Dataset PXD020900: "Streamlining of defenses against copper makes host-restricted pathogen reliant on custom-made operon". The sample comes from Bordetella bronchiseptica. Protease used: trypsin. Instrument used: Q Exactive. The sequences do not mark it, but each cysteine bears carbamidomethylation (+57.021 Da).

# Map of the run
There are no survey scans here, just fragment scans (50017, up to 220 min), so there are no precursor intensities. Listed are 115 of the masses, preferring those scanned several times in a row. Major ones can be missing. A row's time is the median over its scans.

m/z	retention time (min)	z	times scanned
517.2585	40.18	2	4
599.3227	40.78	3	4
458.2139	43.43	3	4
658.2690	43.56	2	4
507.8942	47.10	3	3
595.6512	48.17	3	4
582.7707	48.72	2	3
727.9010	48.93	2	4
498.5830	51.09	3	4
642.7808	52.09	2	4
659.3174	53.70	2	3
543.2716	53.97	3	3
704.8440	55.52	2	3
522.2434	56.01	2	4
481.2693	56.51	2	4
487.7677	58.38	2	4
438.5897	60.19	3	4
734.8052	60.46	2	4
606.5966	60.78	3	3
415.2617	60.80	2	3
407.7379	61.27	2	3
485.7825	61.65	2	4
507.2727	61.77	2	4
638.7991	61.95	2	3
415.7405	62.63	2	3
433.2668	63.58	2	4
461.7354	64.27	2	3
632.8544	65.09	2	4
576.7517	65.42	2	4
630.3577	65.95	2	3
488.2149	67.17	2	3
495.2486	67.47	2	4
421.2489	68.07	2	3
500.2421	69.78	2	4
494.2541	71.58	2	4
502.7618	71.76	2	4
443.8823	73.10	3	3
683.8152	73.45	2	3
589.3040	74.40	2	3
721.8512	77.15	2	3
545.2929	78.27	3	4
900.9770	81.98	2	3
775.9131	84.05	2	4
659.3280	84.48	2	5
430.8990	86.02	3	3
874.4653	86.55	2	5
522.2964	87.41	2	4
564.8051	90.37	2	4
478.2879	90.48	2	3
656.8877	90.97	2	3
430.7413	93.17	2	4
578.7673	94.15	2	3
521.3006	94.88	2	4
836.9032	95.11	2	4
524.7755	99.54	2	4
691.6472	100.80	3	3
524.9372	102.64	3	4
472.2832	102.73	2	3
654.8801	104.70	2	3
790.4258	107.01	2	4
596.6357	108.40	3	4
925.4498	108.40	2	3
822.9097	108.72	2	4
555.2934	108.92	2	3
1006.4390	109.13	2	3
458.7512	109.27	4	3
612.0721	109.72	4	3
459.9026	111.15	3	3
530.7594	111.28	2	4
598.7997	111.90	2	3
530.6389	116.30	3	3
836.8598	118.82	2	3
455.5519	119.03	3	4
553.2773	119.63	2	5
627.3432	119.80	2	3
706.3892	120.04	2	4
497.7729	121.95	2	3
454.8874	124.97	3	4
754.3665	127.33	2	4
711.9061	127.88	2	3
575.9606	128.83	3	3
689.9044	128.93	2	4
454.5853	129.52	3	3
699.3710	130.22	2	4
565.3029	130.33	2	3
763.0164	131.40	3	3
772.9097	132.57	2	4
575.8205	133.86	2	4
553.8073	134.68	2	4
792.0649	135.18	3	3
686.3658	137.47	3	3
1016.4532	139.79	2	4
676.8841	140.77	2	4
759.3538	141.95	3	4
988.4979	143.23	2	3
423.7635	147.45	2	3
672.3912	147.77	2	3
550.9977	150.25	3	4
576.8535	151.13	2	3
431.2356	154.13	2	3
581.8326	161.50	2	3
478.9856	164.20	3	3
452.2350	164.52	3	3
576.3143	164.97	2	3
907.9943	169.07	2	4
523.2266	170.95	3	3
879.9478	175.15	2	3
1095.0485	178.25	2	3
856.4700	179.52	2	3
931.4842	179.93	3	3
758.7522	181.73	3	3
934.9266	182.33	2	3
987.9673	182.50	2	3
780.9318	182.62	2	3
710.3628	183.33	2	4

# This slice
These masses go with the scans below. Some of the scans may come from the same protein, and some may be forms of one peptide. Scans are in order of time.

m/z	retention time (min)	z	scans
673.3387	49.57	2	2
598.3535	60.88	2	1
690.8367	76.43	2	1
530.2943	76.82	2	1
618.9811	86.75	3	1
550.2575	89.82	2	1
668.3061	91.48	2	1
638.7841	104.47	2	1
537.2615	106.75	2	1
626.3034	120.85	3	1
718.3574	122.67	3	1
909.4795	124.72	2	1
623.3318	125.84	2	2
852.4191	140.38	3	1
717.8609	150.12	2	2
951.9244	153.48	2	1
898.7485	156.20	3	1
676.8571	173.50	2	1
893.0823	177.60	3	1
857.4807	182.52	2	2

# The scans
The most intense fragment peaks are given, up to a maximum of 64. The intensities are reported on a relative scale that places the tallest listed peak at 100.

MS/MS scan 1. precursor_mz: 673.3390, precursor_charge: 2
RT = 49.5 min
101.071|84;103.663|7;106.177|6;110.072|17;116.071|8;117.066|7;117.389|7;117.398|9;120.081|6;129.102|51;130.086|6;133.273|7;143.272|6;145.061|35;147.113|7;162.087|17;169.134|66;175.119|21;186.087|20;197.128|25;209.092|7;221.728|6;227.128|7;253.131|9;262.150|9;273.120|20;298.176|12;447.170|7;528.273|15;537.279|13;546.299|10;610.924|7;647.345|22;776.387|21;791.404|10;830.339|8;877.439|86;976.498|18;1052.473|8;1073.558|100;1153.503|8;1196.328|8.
Peak annotations:
- 1073.558: y10
- 877.439: y8
- 101.071: imm. Q
- 169.134: internal PV-CO
- 145.061: b2
- 197.128: internal PV
- 647.345: y6
- 175.119: y1
- 776.387: y7
- 273.120: b3
- 186.087: internal GQ
- 976.498: y9
- 528.273: y10-H2O^2
- 537.279: y10^2
- 298.176: internal PVT
- 546.299: y5
- 262.150: y2
- 117.066: a2
Call: SGQPVTETQGVSR
ID confidence: 99%

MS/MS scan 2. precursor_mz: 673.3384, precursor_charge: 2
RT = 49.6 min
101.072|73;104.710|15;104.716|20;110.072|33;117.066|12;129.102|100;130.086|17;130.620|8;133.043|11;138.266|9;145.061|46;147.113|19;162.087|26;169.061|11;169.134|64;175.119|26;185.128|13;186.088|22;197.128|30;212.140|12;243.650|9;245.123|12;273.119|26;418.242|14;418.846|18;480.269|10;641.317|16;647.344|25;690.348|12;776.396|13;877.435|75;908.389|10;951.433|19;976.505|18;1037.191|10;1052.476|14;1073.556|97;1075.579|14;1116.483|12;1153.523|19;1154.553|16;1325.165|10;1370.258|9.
Same precursor as scan 1 and at about the same time. Recurring here: that scan's b2, b3, y1, y6, y7, y8, y9 and y10.
Peak annotations:
- 1073.556: y10
- 877.435: y8
- 101.072: imm. Q
- 145.061: b2
- 273.119: b3
- 175.119: y1
- 647.344: y6
- 976.505: y9
- 418.242: y4
- 776.396: y7
- 245.123: a3
- 117.066: a2
Call: SGQPVTETQGVSR
ID confidence: 99%

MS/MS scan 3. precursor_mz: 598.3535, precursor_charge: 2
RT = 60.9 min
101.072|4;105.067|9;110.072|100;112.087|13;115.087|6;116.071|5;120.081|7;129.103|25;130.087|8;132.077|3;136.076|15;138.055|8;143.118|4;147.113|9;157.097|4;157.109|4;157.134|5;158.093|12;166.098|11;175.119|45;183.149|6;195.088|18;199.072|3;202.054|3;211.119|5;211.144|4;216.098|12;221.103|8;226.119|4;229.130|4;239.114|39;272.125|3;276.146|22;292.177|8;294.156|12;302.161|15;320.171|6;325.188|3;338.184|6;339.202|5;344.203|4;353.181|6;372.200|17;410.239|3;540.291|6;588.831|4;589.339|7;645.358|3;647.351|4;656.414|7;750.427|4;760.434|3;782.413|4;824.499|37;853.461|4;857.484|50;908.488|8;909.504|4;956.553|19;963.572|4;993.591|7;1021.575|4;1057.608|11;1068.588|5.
Peak annotations:
- 175.119: y1
- 824.499: y8
- 372.200: b3
- 112.087: imm. R-NH3
- 216.098: b2
- 158.093: y1-NH3
- 908.488: b9
- 993.591: a10
- 589.339: precursor-H2O^2
- 656.414: y6
- 540.291: b5
- 1021.575: b10
- 963.572: y9-NH3
- 750.427: b7
- 157.109: y1-H2O
- 101.072: imm. Q
- 344.203: a3
- 199.072: b2-NH3
Call: SQRPAPLTGIR
ID confidence: 90%
Likely also present: HTVPLQASVSR (2+, m/z 597.83): b2 239.114, b3 338.184, y6 647.351, y7 760.434, y8 857.484, y9 956.553, y10 1057.608

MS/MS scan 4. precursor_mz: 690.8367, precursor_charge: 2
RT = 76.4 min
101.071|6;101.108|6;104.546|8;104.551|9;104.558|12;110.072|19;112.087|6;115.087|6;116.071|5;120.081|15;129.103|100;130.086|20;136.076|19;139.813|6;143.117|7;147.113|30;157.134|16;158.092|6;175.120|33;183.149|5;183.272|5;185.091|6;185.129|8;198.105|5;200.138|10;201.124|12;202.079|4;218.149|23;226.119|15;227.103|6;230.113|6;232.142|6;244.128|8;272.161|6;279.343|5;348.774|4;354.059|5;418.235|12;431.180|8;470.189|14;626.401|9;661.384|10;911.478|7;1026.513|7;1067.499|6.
Peak annotations:
- 129.103: y1-H2O
- 147.113: y1
- 218.149: y2
- 130.086: y1-NH3
- 136.076: imm. Y
- 470.189: b4
- 201.124: y2-NH3
- 661.384: y6
- 200.138: y2-H2O
- 911.478: y8
- 1026.513: y9
- 101.108: imm. K
- 101.071: imm. Q
Call: [-17.0265]-QDKDSYTQTIAK
ID confidence: 90%

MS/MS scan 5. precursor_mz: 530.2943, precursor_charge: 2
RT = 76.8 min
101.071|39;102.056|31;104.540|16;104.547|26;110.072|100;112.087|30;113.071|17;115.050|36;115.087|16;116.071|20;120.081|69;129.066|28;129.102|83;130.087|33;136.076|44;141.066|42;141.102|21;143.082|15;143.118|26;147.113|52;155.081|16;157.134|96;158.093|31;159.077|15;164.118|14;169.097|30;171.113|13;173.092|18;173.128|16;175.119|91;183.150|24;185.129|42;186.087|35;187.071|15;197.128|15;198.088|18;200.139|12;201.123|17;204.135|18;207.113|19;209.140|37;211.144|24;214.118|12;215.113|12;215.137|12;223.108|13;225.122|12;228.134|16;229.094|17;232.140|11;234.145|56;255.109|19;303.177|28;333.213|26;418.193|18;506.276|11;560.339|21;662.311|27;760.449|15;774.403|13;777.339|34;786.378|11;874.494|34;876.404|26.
Peak annotations:
- 129.102: y1-H2O
- 234.145: y2
- 147.113: y1
- 115.050: b2
- 186.087: b3
- 874.494: y9
- 130.087: y1-NH3
- 158.093: a3
- 333.213: y3
- 560.339: y5
- 760.449: y7
Call: GGAGGSINLVSK
ID confidence: 99%

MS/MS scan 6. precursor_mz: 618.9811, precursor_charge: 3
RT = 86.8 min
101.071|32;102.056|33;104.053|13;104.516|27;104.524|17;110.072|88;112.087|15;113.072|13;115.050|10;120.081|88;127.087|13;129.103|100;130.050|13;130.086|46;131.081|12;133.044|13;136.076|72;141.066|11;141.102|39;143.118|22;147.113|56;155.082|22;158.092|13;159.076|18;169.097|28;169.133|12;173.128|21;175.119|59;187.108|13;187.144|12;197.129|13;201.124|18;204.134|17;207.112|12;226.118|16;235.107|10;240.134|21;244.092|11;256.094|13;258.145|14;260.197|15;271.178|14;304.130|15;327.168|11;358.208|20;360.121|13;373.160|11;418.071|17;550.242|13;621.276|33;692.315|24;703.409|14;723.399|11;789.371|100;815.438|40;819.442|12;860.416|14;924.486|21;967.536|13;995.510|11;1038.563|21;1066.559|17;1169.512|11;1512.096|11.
Peak annotations:
- 789.371: y8
- 175.119: y1
- 621.276: y6
- 101.071: imm. Q
- 692.315: y7
- 924.486: b8
- 240.134: internal AAP
- 1038.563: a10
- 201.124: a2
- 1066.559: b10
- 112.087: imm. R-NH3
- 860.416: y9
- 133.044: imm. C(cam)
- 967.536: a9
- 158.092: y1-NH3
- 550.242: y5
- 327.168: internal PAAS
- 995.510: b9
Call: LDRPQLSNAAPAASGCAR
ID confidence: 90%

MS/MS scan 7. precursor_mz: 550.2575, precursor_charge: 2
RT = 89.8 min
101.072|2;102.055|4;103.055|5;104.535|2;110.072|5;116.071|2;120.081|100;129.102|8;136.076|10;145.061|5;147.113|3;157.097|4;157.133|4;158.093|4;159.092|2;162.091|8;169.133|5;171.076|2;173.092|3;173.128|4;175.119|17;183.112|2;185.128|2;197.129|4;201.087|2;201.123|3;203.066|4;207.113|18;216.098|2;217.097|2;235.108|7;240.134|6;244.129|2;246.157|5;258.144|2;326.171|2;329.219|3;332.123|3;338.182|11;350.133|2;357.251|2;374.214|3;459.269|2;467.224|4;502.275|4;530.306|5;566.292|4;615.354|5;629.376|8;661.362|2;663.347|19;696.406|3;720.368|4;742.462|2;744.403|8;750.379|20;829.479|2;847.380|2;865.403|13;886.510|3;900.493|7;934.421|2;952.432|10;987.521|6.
Peak annotations:
- 120.081: imm. F
- 750.379: y6
- 663.347: y5
- 207.113: a2
- 175.119: y1
- 865.403: y7
- 338.182: y2
- 136.076: imm. Y
- 952.432: y8
- 235.108: b2
- 169.133: internal PV-CO
- 566.292: y4
- 158.093: y1-NH3
- 467.224: y3
- 203.066: internal SD
- 197.129: internal PV
- 102.055: imm. E
- 332.123: b3-H2O
- 326.171: internal PVE
- 217.097: b2-H2O
- 934.421: y8-H2O
- 350.133: b3
Call: FSDSPVEYR
ID confidence: 99%

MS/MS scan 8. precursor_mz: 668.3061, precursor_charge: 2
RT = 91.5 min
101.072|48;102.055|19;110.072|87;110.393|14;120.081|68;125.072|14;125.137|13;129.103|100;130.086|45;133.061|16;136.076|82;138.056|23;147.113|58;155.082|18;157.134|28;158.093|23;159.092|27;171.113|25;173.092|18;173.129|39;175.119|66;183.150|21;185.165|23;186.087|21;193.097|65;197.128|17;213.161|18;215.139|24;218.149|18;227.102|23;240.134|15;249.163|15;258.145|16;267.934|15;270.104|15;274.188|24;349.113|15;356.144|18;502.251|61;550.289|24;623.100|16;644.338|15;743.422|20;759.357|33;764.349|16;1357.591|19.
Peak annotations: none made
Call: no peptide assigned

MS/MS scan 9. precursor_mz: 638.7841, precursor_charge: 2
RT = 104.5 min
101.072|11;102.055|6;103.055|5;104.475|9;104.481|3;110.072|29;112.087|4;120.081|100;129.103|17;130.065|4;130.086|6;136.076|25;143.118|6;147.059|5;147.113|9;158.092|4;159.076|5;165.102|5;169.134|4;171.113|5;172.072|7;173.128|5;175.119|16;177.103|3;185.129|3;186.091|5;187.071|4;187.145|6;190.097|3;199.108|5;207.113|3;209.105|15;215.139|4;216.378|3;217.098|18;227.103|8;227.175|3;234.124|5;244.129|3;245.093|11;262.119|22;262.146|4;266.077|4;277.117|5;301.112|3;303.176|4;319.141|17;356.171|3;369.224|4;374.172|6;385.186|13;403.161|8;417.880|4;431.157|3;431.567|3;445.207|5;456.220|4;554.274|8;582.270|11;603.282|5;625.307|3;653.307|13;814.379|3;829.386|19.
Peak annotations:
- 120.081: imm. F
- 110.072: imm. H
- 262.119: b2
- 829.386: y8
- 319.141: b3
- 209.105: internal AH
- 653.307: internal PEFAHA
- 385.186: y4
- 245.093: b2-NH3
- 582.270: internal PEFAH
- 227.103: internal EP
- 172.072: internal NG
- 102.055: imm. E
- 374.172: internal PEF
- 603.282: y6
- 159.076: y2-H2O
- 445.207: internal PEFA
- 234.124: a2
- 199.108: internal EP-CO
- 277.117: internal EF
- 187.071: internal GE
- 456.220: y5
- 431.157: b4-NH3
- 356.171: internal FAH
- 301.112: internal NGE
Call: FNGEPEFAHASA
ID confidence: 99%

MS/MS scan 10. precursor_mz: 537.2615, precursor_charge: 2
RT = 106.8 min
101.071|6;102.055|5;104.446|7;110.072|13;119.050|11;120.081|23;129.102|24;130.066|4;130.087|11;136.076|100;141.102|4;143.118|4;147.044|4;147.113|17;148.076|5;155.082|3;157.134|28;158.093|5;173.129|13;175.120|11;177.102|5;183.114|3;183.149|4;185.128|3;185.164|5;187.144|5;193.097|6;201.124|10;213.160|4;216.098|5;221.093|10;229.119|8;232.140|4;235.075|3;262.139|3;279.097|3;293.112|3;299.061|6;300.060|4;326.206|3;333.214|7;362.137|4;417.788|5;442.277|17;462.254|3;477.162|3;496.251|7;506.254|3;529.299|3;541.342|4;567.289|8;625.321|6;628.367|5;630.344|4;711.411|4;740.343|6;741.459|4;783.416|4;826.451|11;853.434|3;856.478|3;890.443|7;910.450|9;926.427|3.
Peak annotations:
- 136.076: imm. Y
- 129.102: y1-H2O
- 147.113: y1
- 130.087: y1-NH3
- 221.093: b2
- 910.450: y8
- 333.214: y3
- 740.343: y6
- 625.321: y5
- 193.097: a2
- 102.055: imm. E
- 462.254: y4
- 853.434: y7
Call: YGLDYESVK
ID confidence: 99%

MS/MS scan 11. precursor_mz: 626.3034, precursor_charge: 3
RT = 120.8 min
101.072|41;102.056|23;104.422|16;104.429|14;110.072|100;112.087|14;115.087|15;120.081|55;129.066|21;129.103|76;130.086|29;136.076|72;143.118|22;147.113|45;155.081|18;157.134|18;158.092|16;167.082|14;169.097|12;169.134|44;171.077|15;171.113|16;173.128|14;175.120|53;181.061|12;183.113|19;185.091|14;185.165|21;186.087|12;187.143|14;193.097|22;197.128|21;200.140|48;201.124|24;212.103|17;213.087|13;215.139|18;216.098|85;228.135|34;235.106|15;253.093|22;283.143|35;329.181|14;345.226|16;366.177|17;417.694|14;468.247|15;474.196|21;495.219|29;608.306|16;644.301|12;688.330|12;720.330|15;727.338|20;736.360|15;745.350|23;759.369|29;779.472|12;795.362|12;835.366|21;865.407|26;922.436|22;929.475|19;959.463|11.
Peak annotations:
- 110.072: imm. H
- 129.103: y1-H2O
- 120.081: imm. F
- 147.113: y1
- 130.086: y1-NH3
- 745.350: b7
- 474.196: b4
- 835.366: y7
- 727.338: b7-H2O
- 929.475: b9
- 366.177: internal IDH
- 608.306: y11-H2O^2
- 468.247: y4
- 720.330: y6
- 112.087: imm. R-NH3
- 644.301: b6
Call: SRDDVATLAIDHDFSSK
ID confidence: 99%

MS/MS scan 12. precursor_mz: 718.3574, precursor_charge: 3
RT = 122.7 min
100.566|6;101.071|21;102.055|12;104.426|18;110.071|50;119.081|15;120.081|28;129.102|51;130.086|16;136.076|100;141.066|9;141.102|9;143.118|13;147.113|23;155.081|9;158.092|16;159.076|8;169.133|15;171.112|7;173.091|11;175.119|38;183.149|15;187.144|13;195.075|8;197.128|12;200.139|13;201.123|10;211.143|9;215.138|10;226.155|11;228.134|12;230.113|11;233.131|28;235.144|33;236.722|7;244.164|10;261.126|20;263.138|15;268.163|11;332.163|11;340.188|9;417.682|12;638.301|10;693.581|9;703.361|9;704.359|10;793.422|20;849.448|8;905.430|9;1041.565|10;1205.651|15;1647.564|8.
Peak annotations: none made
Call: no reliable match

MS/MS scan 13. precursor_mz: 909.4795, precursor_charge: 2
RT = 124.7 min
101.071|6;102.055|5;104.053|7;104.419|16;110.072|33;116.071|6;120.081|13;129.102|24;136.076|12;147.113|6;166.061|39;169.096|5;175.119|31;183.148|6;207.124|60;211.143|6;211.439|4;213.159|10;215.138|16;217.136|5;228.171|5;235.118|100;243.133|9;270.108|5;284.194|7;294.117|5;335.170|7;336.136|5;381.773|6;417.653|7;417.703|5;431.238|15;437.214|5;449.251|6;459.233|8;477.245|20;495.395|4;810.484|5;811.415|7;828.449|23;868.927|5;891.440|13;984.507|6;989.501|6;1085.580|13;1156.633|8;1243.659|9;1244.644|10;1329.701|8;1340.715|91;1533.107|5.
Peak annotations:
- 1340.715: y14
- 110.072: imm. H
- 175.119: y1
- 828.449: y8
- 477.245: b4
- 215.138: a2
- 1085.580: y11
- 243.133: b2
- 1243.659: y13
- 1156.633: y12
- 459.233: b4-H2O
- 989.501: b10
- 449.251: a4
- 102.055: a1
Call: ELPHPSAGTVPTASSPLR isolated at M+1
ID confidence: 90%

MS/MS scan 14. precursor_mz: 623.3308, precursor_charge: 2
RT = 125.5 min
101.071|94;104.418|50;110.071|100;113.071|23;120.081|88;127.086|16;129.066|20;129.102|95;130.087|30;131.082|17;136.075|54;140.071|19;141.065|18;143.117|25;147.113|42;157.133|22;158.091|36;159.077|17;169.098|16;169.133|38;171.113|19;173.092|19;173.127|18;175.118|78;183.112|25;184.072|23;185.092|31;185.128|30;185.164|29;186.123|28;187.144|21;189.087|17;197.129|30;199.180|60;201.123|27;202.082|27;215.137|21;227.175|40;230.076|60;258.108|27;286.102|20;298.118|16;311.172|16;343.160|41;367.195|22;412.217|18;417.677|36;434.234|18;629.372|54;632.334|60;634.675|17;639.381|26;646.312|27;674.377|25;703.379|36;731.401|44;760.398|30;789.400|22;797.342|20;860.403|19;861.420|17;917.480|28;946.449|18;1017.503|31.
Peak annotations:
- 101.071: imm. Q
- 175.118: y1
- 632.334: y6
- 731.401: y7
- 158.091: y1-NH3
- 917.480: y8
- 201.123: b2
- 183.112: b2-H2O
- 173.127: a2
- 311.172: b3-H2O
Call: LSQWVTVEAGR
ID confidence: 90%

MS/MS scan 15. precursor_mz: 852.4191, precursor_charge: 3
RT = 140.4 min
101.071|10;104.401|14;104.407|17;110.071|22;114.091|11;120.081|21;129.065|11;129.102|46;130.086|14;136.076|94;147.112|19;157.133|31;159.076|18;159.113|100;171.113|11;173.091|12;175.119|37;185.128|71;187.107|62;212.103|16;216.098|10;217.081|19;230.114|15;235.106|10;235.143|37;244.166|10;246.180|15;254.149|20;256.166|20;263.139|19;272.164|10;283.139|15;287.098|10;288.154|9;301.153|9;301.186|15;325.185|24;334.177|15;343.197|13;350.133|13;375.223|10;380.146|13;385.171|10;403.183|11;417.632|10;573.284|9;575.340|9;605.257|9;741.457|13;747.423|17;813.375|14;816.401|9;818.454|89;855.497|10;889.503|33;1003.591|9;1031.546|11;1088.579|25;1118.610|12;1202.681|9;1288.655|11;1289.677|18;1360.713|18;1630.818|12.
Peak annotations:
- 159.113: a2
- 136.076: imm. Y
- 818.454: y7
- 187.107: b2
- 175.119: y1
- 1088.579: y10
- 380.146: internal TDY
- 350.133: internal DYA
- 1630.818: y15
- 1031.546: y9
- 403.183: b4
- 385.171: b4-H2O
- 288.154: b3
Call: SVTDYAATNPDDSKGNVPNGLVYR isolated at M+2
ID confidence: 90%

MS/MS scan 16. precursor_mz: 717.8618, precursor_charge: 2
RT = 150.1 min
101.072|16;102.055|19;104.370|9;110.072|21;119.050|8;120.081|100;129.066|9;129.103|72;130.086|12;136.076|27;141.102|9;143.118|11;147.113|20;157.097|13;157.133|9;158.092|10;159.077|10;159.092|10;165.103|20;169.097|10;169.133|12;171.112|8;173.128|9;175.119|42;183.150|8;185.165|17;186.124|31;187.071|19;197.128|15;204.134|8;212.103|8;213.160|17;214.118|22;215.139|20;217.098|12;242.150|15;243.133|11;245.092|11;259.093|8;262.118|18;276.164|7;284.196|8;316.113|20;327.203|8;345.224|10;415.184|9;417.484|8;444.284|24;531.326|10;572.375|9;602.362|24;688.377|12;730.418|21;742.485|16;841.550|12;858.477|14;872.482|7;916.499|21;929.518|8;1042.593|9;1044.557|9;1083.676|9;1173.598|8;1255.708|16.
Peak annotations:
- 120.081: imm. F
- 175.119: y1
- 602.362: y6
- 730.418: y7
- 916.499: y8
- 102.055: imm. E
- 262.118: b2
- 101.072: imm. Q
- 245.092: b2-NH3
- 531.326: y5
- 159.092: imm. W
- 345.224: y3
- 158.092: y1-NH3
- 1044.557: y9
- 1173.598: y10
Call: FNEQWQASVGLR
ID confidence: 99%

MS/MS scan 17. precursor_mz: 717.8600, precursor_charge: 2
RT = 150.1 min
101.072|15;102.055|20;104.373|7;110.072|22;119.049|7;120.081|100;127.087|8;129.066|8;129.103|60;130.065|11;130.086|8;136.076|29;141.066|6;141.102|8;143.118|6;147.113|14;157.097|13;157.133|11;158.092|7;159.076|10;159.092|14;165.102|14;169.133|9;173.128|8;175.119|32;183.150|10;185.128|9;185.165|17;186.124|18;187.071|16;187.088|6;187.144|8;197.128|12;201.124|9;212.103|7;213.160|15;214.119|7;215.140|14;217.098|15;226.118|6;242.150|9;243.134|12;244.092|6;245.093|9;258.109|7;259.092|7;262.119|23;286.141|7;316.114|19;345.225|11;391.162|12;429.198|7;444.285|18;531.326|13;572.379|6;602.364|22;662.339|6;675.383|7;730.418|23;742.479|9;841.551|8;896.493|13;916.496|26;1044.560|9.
The same precursor as scan 16 and at about the same time. Recurring here: scan 16's b2, y1, y3, y5, y6, y7, y8 and y9.
Peak annotations:
- 120.081: imm. F
- 175.119: y1
- 916.496: y8
- 730.418: y7
- 262.119: b2
- 602.364: y6
- 102.055: imm. E
- 101.072: imm. Q
- 159.092: imm. W
- 531.326: y5
- 391.162: b3
- 345.225: y3
- 1044.560: y9
- 245.093: b2-NH3
- 158.092: y1-NH3
Call: FNEQWQASVGLR
ID confidence: 99%

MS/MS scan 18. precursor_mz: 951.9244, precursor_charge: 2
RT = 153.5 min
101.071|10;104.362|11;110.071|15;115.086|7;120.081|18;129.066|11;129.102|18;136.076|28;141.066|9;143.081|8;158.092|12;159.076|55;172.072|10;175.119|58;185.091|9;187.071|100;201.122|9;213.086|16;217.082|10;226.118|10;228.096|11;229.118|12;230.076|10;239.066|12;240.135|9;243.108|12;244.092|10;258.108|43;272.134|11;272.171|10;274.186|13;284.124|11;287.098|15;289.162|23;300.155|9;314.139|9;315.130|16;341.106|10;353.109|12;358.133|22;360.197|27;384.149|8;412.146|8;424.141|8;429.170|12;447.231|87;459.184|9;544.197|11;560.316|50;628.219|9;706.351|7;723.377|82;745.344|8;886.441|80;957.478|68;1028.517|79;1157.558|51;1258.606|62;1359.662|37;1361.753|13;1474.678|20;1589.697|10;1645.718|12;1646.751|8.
Peak annotations:
- 187.071: b2
- 447.231: y4
- 723.377: y6
- 886.441: y7
- 1028.517: y9
- 957.478: y8
- 1258.606: y11
- 175.119: y1
- 159.076: a2
- 1157.558: y10
- 560.316: y5
- 258.108: b3
- 1359.662: y12
- 136.076: imm. Y
- 360.197: y3
- 289.162: y2
- 358.133: internal AGND
- 1474.678: y13
- 315.130: b4
- 287.098: internal GND
- 429.170: b5
- 158.092: y1-NH3
- 243.108: internal AGN
- 129.066: internal AG
- 272.134: y2-NH3
- 544.197: b6
- 172.072: internal GN
- 217.082: internal DT
- 101.071: internal AG-CO
- 230.076: internal ND
- 201.122: internal LS
- 628.219: b7-NH3
- 412.146: b5-NH3
- 143.081: internal AA
- 115.086: internal AA-CO
- 706.351: y6-NH3
Call: DAAGNDTTEAAYYLSANR
ID confidence: 99%

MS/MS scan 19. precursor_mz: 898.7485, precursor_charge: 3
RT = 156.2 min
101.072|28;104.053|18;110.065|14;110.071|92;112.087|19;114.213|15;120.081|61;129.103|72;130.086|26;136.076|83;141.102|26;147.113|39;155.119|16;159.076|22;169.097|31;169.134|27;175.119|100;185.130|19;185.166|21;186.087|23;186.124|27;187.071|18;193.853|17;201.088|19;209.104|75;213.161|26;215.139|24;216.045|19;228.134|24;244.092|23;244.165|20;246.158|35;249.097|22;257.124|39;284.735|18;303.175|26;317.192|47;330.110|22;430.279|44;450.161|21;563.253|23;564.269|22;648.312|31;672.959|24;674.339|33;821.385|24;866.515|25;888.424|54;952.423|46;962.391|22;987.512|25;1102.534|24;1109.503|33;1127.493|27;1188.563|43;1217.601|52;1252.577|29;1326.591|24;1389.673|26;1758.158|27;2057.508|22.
Peak annotations:
- 175.119: y1
- 110.071: imm. H
- 136.076: imm. Y
- 209.104: b2
- 888.424: y8-CH4SO
- 317.192: y3
- 952.423: y8
- 430.279: y4
- 246.158: y2
- 674.339: y6
- 1109.503: b12-H2O
- 648.312: b7
- 1252.577: y11
- 1127.493: b12
- 821.385: y7
- 564.269: b12^2
- 112.087: imm. R-NH3
- 104.053: imm. M
Call: AHPGDVAYGTASVGSASNVMM[+15.9949]EDIAAR isolated at M+1
ID confidence: 85%

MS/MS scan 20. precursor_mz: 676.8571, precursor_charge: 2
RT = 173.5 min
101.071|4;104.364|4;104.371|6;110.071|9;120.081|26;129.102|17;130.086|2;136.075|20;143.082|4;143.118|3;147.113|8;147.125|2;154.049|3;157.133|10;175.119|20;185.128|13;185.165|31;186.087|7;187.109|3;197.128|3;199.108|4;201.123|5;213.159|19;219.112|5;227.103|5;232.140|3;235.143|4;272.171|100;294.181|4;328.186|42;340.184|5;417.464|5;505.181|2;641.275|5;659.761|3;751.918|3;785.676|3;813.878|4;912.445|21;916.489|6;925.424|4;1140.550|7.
Peak annotations:
- 272.171: y2
- 328.186: b3
- 185.165: a2
- 912.445: y8
- 175.119: y1
- 213.159: b2
- 185.128: internal LA
- 157.133: internal LA-CO
- 1140.550: y10
- 641.275: internal PELADD
- 227.103: internal PE
- 340.184: internal LPE
- 199.108: internal PE-CO
Call: VIDLPELADDPR
ID confidence: 90%

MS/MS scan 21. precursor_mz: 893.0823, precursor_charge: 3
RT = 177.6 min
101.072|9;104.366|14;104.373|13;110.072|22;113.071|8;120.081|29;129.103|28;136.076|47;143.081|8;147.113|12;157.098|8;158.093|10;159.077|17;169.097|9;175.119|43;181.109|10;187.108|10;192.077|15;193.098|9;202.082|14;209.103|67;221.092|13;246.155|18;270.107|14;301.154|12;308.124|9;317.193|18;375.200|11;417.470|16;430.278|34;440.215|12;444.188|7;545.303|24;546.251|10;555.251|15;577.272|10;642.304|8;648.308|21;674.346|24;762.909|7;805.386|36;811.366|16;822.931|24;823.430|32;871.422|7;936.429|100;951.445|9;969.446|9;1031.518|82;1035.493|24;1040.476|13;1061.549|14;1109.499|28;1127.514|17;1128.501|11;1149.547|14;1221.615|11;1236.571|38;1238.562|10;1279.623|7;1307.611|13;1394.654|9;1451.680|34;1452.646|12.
Peak annotations:
- 936.429: y8
- 209.103: b2
- 136.076: imm. Y
- 175.119: y1
- 1236.571: y11
- 805.386: y7
- 1451.680: y14
- 430.278: y4
- 129.103: internal VG-CO
- 1109.499: b12-H2O
- 674.346: y6
- 1035.493: y9
- 545.303: y5
- 110.072: imm. H
- 648.308: b7
- 317.193: y3
- 246.155: y2
- 159.077: internal GT
- 1127.514: b12
- 811.366: b8
- 555.251: b12-H2O^2
- 202.082: internal SN
- 270.107: internal PGD
- 1149.547: y10
- 1040.476: b11
- 221.092: internal YG
- 1307.611: y12
- 440.215: internal PGDVA
- 577.272: b6
- 158.093: y1-NH3
- 181.109: a2
- 187.108: internal SV
- 1394.654: y13
- 951.445: b10-H2O
- 169.097: internal SV-H2O
- 193.098: internal YG-CO
- 969.446: b10
- 642.304: b14^2
- 157.098: internal VG
- 143.081: internal AA
- 871.422: b19^2
Call: AHPGDVAYGTASVGSASNVMMEDIAAR
ID confidence: 99%

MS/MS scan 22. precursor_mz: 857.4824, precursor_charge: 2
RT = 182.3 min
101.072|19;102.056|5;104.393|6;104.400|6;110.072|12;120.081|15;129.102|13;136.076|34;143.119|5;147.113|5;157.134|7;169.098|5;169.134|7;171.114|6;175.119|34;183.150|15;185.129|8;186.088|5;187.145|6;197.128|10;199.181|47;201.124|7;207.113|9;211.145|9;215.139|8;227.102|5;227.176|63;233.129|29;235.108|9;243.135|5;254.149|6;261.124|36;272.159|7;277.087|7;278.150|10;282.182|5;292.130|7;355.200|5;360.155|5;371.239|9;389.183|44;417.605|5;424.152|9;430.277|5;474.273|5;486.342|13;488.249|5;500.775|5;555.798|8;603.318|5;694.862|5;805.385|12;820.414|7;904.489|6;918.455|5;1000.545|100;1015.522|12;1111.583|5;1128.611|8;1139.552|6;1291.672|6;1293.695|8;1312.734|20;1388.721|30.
Peak annotations:
- 1000.545: y10
- 227.176: b2
- 199.181: a2
- 389.183: internal PYQ
- 261.124: internal PY
- 175.119: y1
- 136.076: imm. Y
- 1388.721: y13
- 233.129: internal PY-CO
- 101.072: imm. Q
- 486.342: y4
- 197.128: internal VP
- 1128.611: y11
- 555.798: y11-H2O^2
- 169.134: internal VP-CO
- 292.130: internal YQ
- 1291.672: y12
- 694.862: y13^2
- 1111.583: y11-NH3
- 500.775: y10^2
- 488.249: internal VPYQ
Call: IIVPYQPGGSTDIVVR
ID confidence: 90%

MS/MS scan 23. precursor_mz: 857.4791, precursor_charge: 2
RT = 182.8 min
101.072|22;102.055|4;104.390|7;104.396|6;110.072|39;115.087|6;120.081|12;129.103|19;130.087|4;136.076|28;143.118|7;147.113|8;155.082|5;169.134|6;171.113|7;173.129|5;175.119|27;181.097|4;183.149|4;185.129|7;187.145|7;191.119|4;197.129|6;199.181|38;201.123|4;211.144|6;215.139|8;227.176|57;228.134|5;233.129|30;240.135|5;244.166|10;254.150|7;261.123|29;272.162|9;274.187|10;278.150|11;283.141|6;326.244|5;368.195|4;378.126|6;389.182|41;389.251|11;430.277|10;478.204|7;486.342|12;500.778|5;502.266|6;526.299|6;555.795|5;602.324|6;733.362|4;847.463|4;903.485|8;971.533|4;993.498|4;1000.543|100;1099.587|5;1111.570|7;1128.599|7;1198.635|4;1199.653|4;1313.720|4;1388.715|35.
The same precursor as scan 22. The peaks in common include that scan's b2, y1, y4, y10, y10^2, y11 and y13.
Peak annotations:
- 1000.543: y10
- 227.176: b2
- 389.182: internal PYQ
- 199.181: a2
- 1388.715: y13
- 233.129: internal PY-CO
- 261.123: internal PY
- 136.076: imm. Y
- 175.119: y1
- 101.072: imm. Q
- 486.342: y4
- 274.187: y2
- 903.485: y9
- 1128.599: y11
- 1111.570: y11-NH3
- 197.129: internal VP
- 283.141: internal QPG
- 169.134: internal VP-CO
- 500.778: y10^2
- 155.082: internal PG
- 326.244: b3
- 555.795: y11-H2O^2
Call: IIVPYQPGGSTDIVVR
ID confidence: 99%

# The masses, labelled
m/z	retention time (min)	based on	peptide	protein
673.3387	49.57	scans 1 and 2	SGQPVTETQGVSR	TonB-dependent receptor bfrD (A0ABR4RKP3)
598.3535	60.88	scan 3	SQRPAPLTGIR	CoA-transferase family III protein (A0ABR4RM43)
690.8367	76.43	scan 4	[-17.0265]-QDKDSYTQTIAK	TonB-dependent receptor bfrD (A0ABR4RKP3)
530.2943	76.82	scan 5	GGAGGSINLVSK	TonB-dependent receptor bfrD (A0ABR4RKP3)
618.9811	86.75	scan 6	LDRPQLSNAAPAASGCAR	Lipoprotein (A0ABR4RBI9)
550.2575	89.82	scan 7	FSDSPVEYR	CoA-transferase family III protein (A0ABR4RM43)
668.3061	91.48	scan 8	no label	-
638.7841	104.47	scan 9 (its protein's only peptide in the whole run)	FNGEPEFAHASA	N-acetyltransferase YedL (A0ABR4RKT8) (rests on one peptide)
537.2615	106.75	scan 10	YGLDYESVK	CoA-transferase family III protein (A0ABR4RM43)
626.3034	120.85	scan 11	SRDDVATLAIDHDFSSK	TonB-dependent receptor bfrD (A0ABR4RKP3)
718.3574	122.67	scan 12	no label	-
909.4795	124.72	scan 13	ELPHPSAGTVPTASSPLR isolated at M+1	CoA-transferase family III protein (A0ABR4RM43)
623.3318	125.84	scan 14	LSQWVTVEAGR	Lipoprotein (A0ABR4RBI9)
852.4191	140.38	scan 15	SVTDYAATNPDDSKGNVPNGLVYR isolated at M+2	TonB-dependent receptor bfrD (A0ABR4RKP3)
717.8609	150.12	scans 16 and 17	FNEQWQASVGLR	TonB-dependent receptor bfrD (A0ABR4RKP3)
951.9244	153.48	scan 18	DAAGNDTTEAAYYLSANR	CoA-transferase family III protein (A0ABR4RM43)
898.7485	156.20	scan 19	AHPGDVAYGTASVGSASNVMM[+15.9949]EDIAAR isolated at M+1	Exported protein (A0A0H3LHZ5)
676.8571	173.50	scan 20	VIDLPELADDPR	CoA-transferase family III protein (A0ABR4RM43)
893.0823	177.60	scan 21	AHPGDVAYGTASVGSASNVMMEDIAAR	Exported protein (A0A0H3LHZ5)
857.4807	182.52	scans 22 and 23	IIVPYQPGGSTDIVVR	Exported protein (A0A0H3LHZ5)

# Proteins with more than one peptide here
- Scans 1, 2, 4, 5, 11, 15, 16 and 17: 6 peptides of TonB-dependent receptor bfrD (L490_3605, A0ABR4RKP3). These scans cover residues 166-177, 275-287, 301-317, 329-352, 394-405 and 463-474 of its 756 residues.
- Scans 3, 7, 10, 13, 18 and 20: 6 peptides of CoA-transferase family III protein (L490_4409, A0ABR4RM43). These scans cover residues 2-12, 58-75, 115-123, 275-286 and 350-376 of its 409 residues.
- Scans 6 and 14: 2 peptides of Lipoprotein (L490_3960, A0ABR4RBI9). These scans cover residues 151-161 and 446-463 of its 559 residues.
- Scans 19, 21, 22 and 23: 2 peptides of Exported protein (BB0773, A0A0H3LHZ5). These scans cover residues 36-51 and 149-175 of its 322 residues.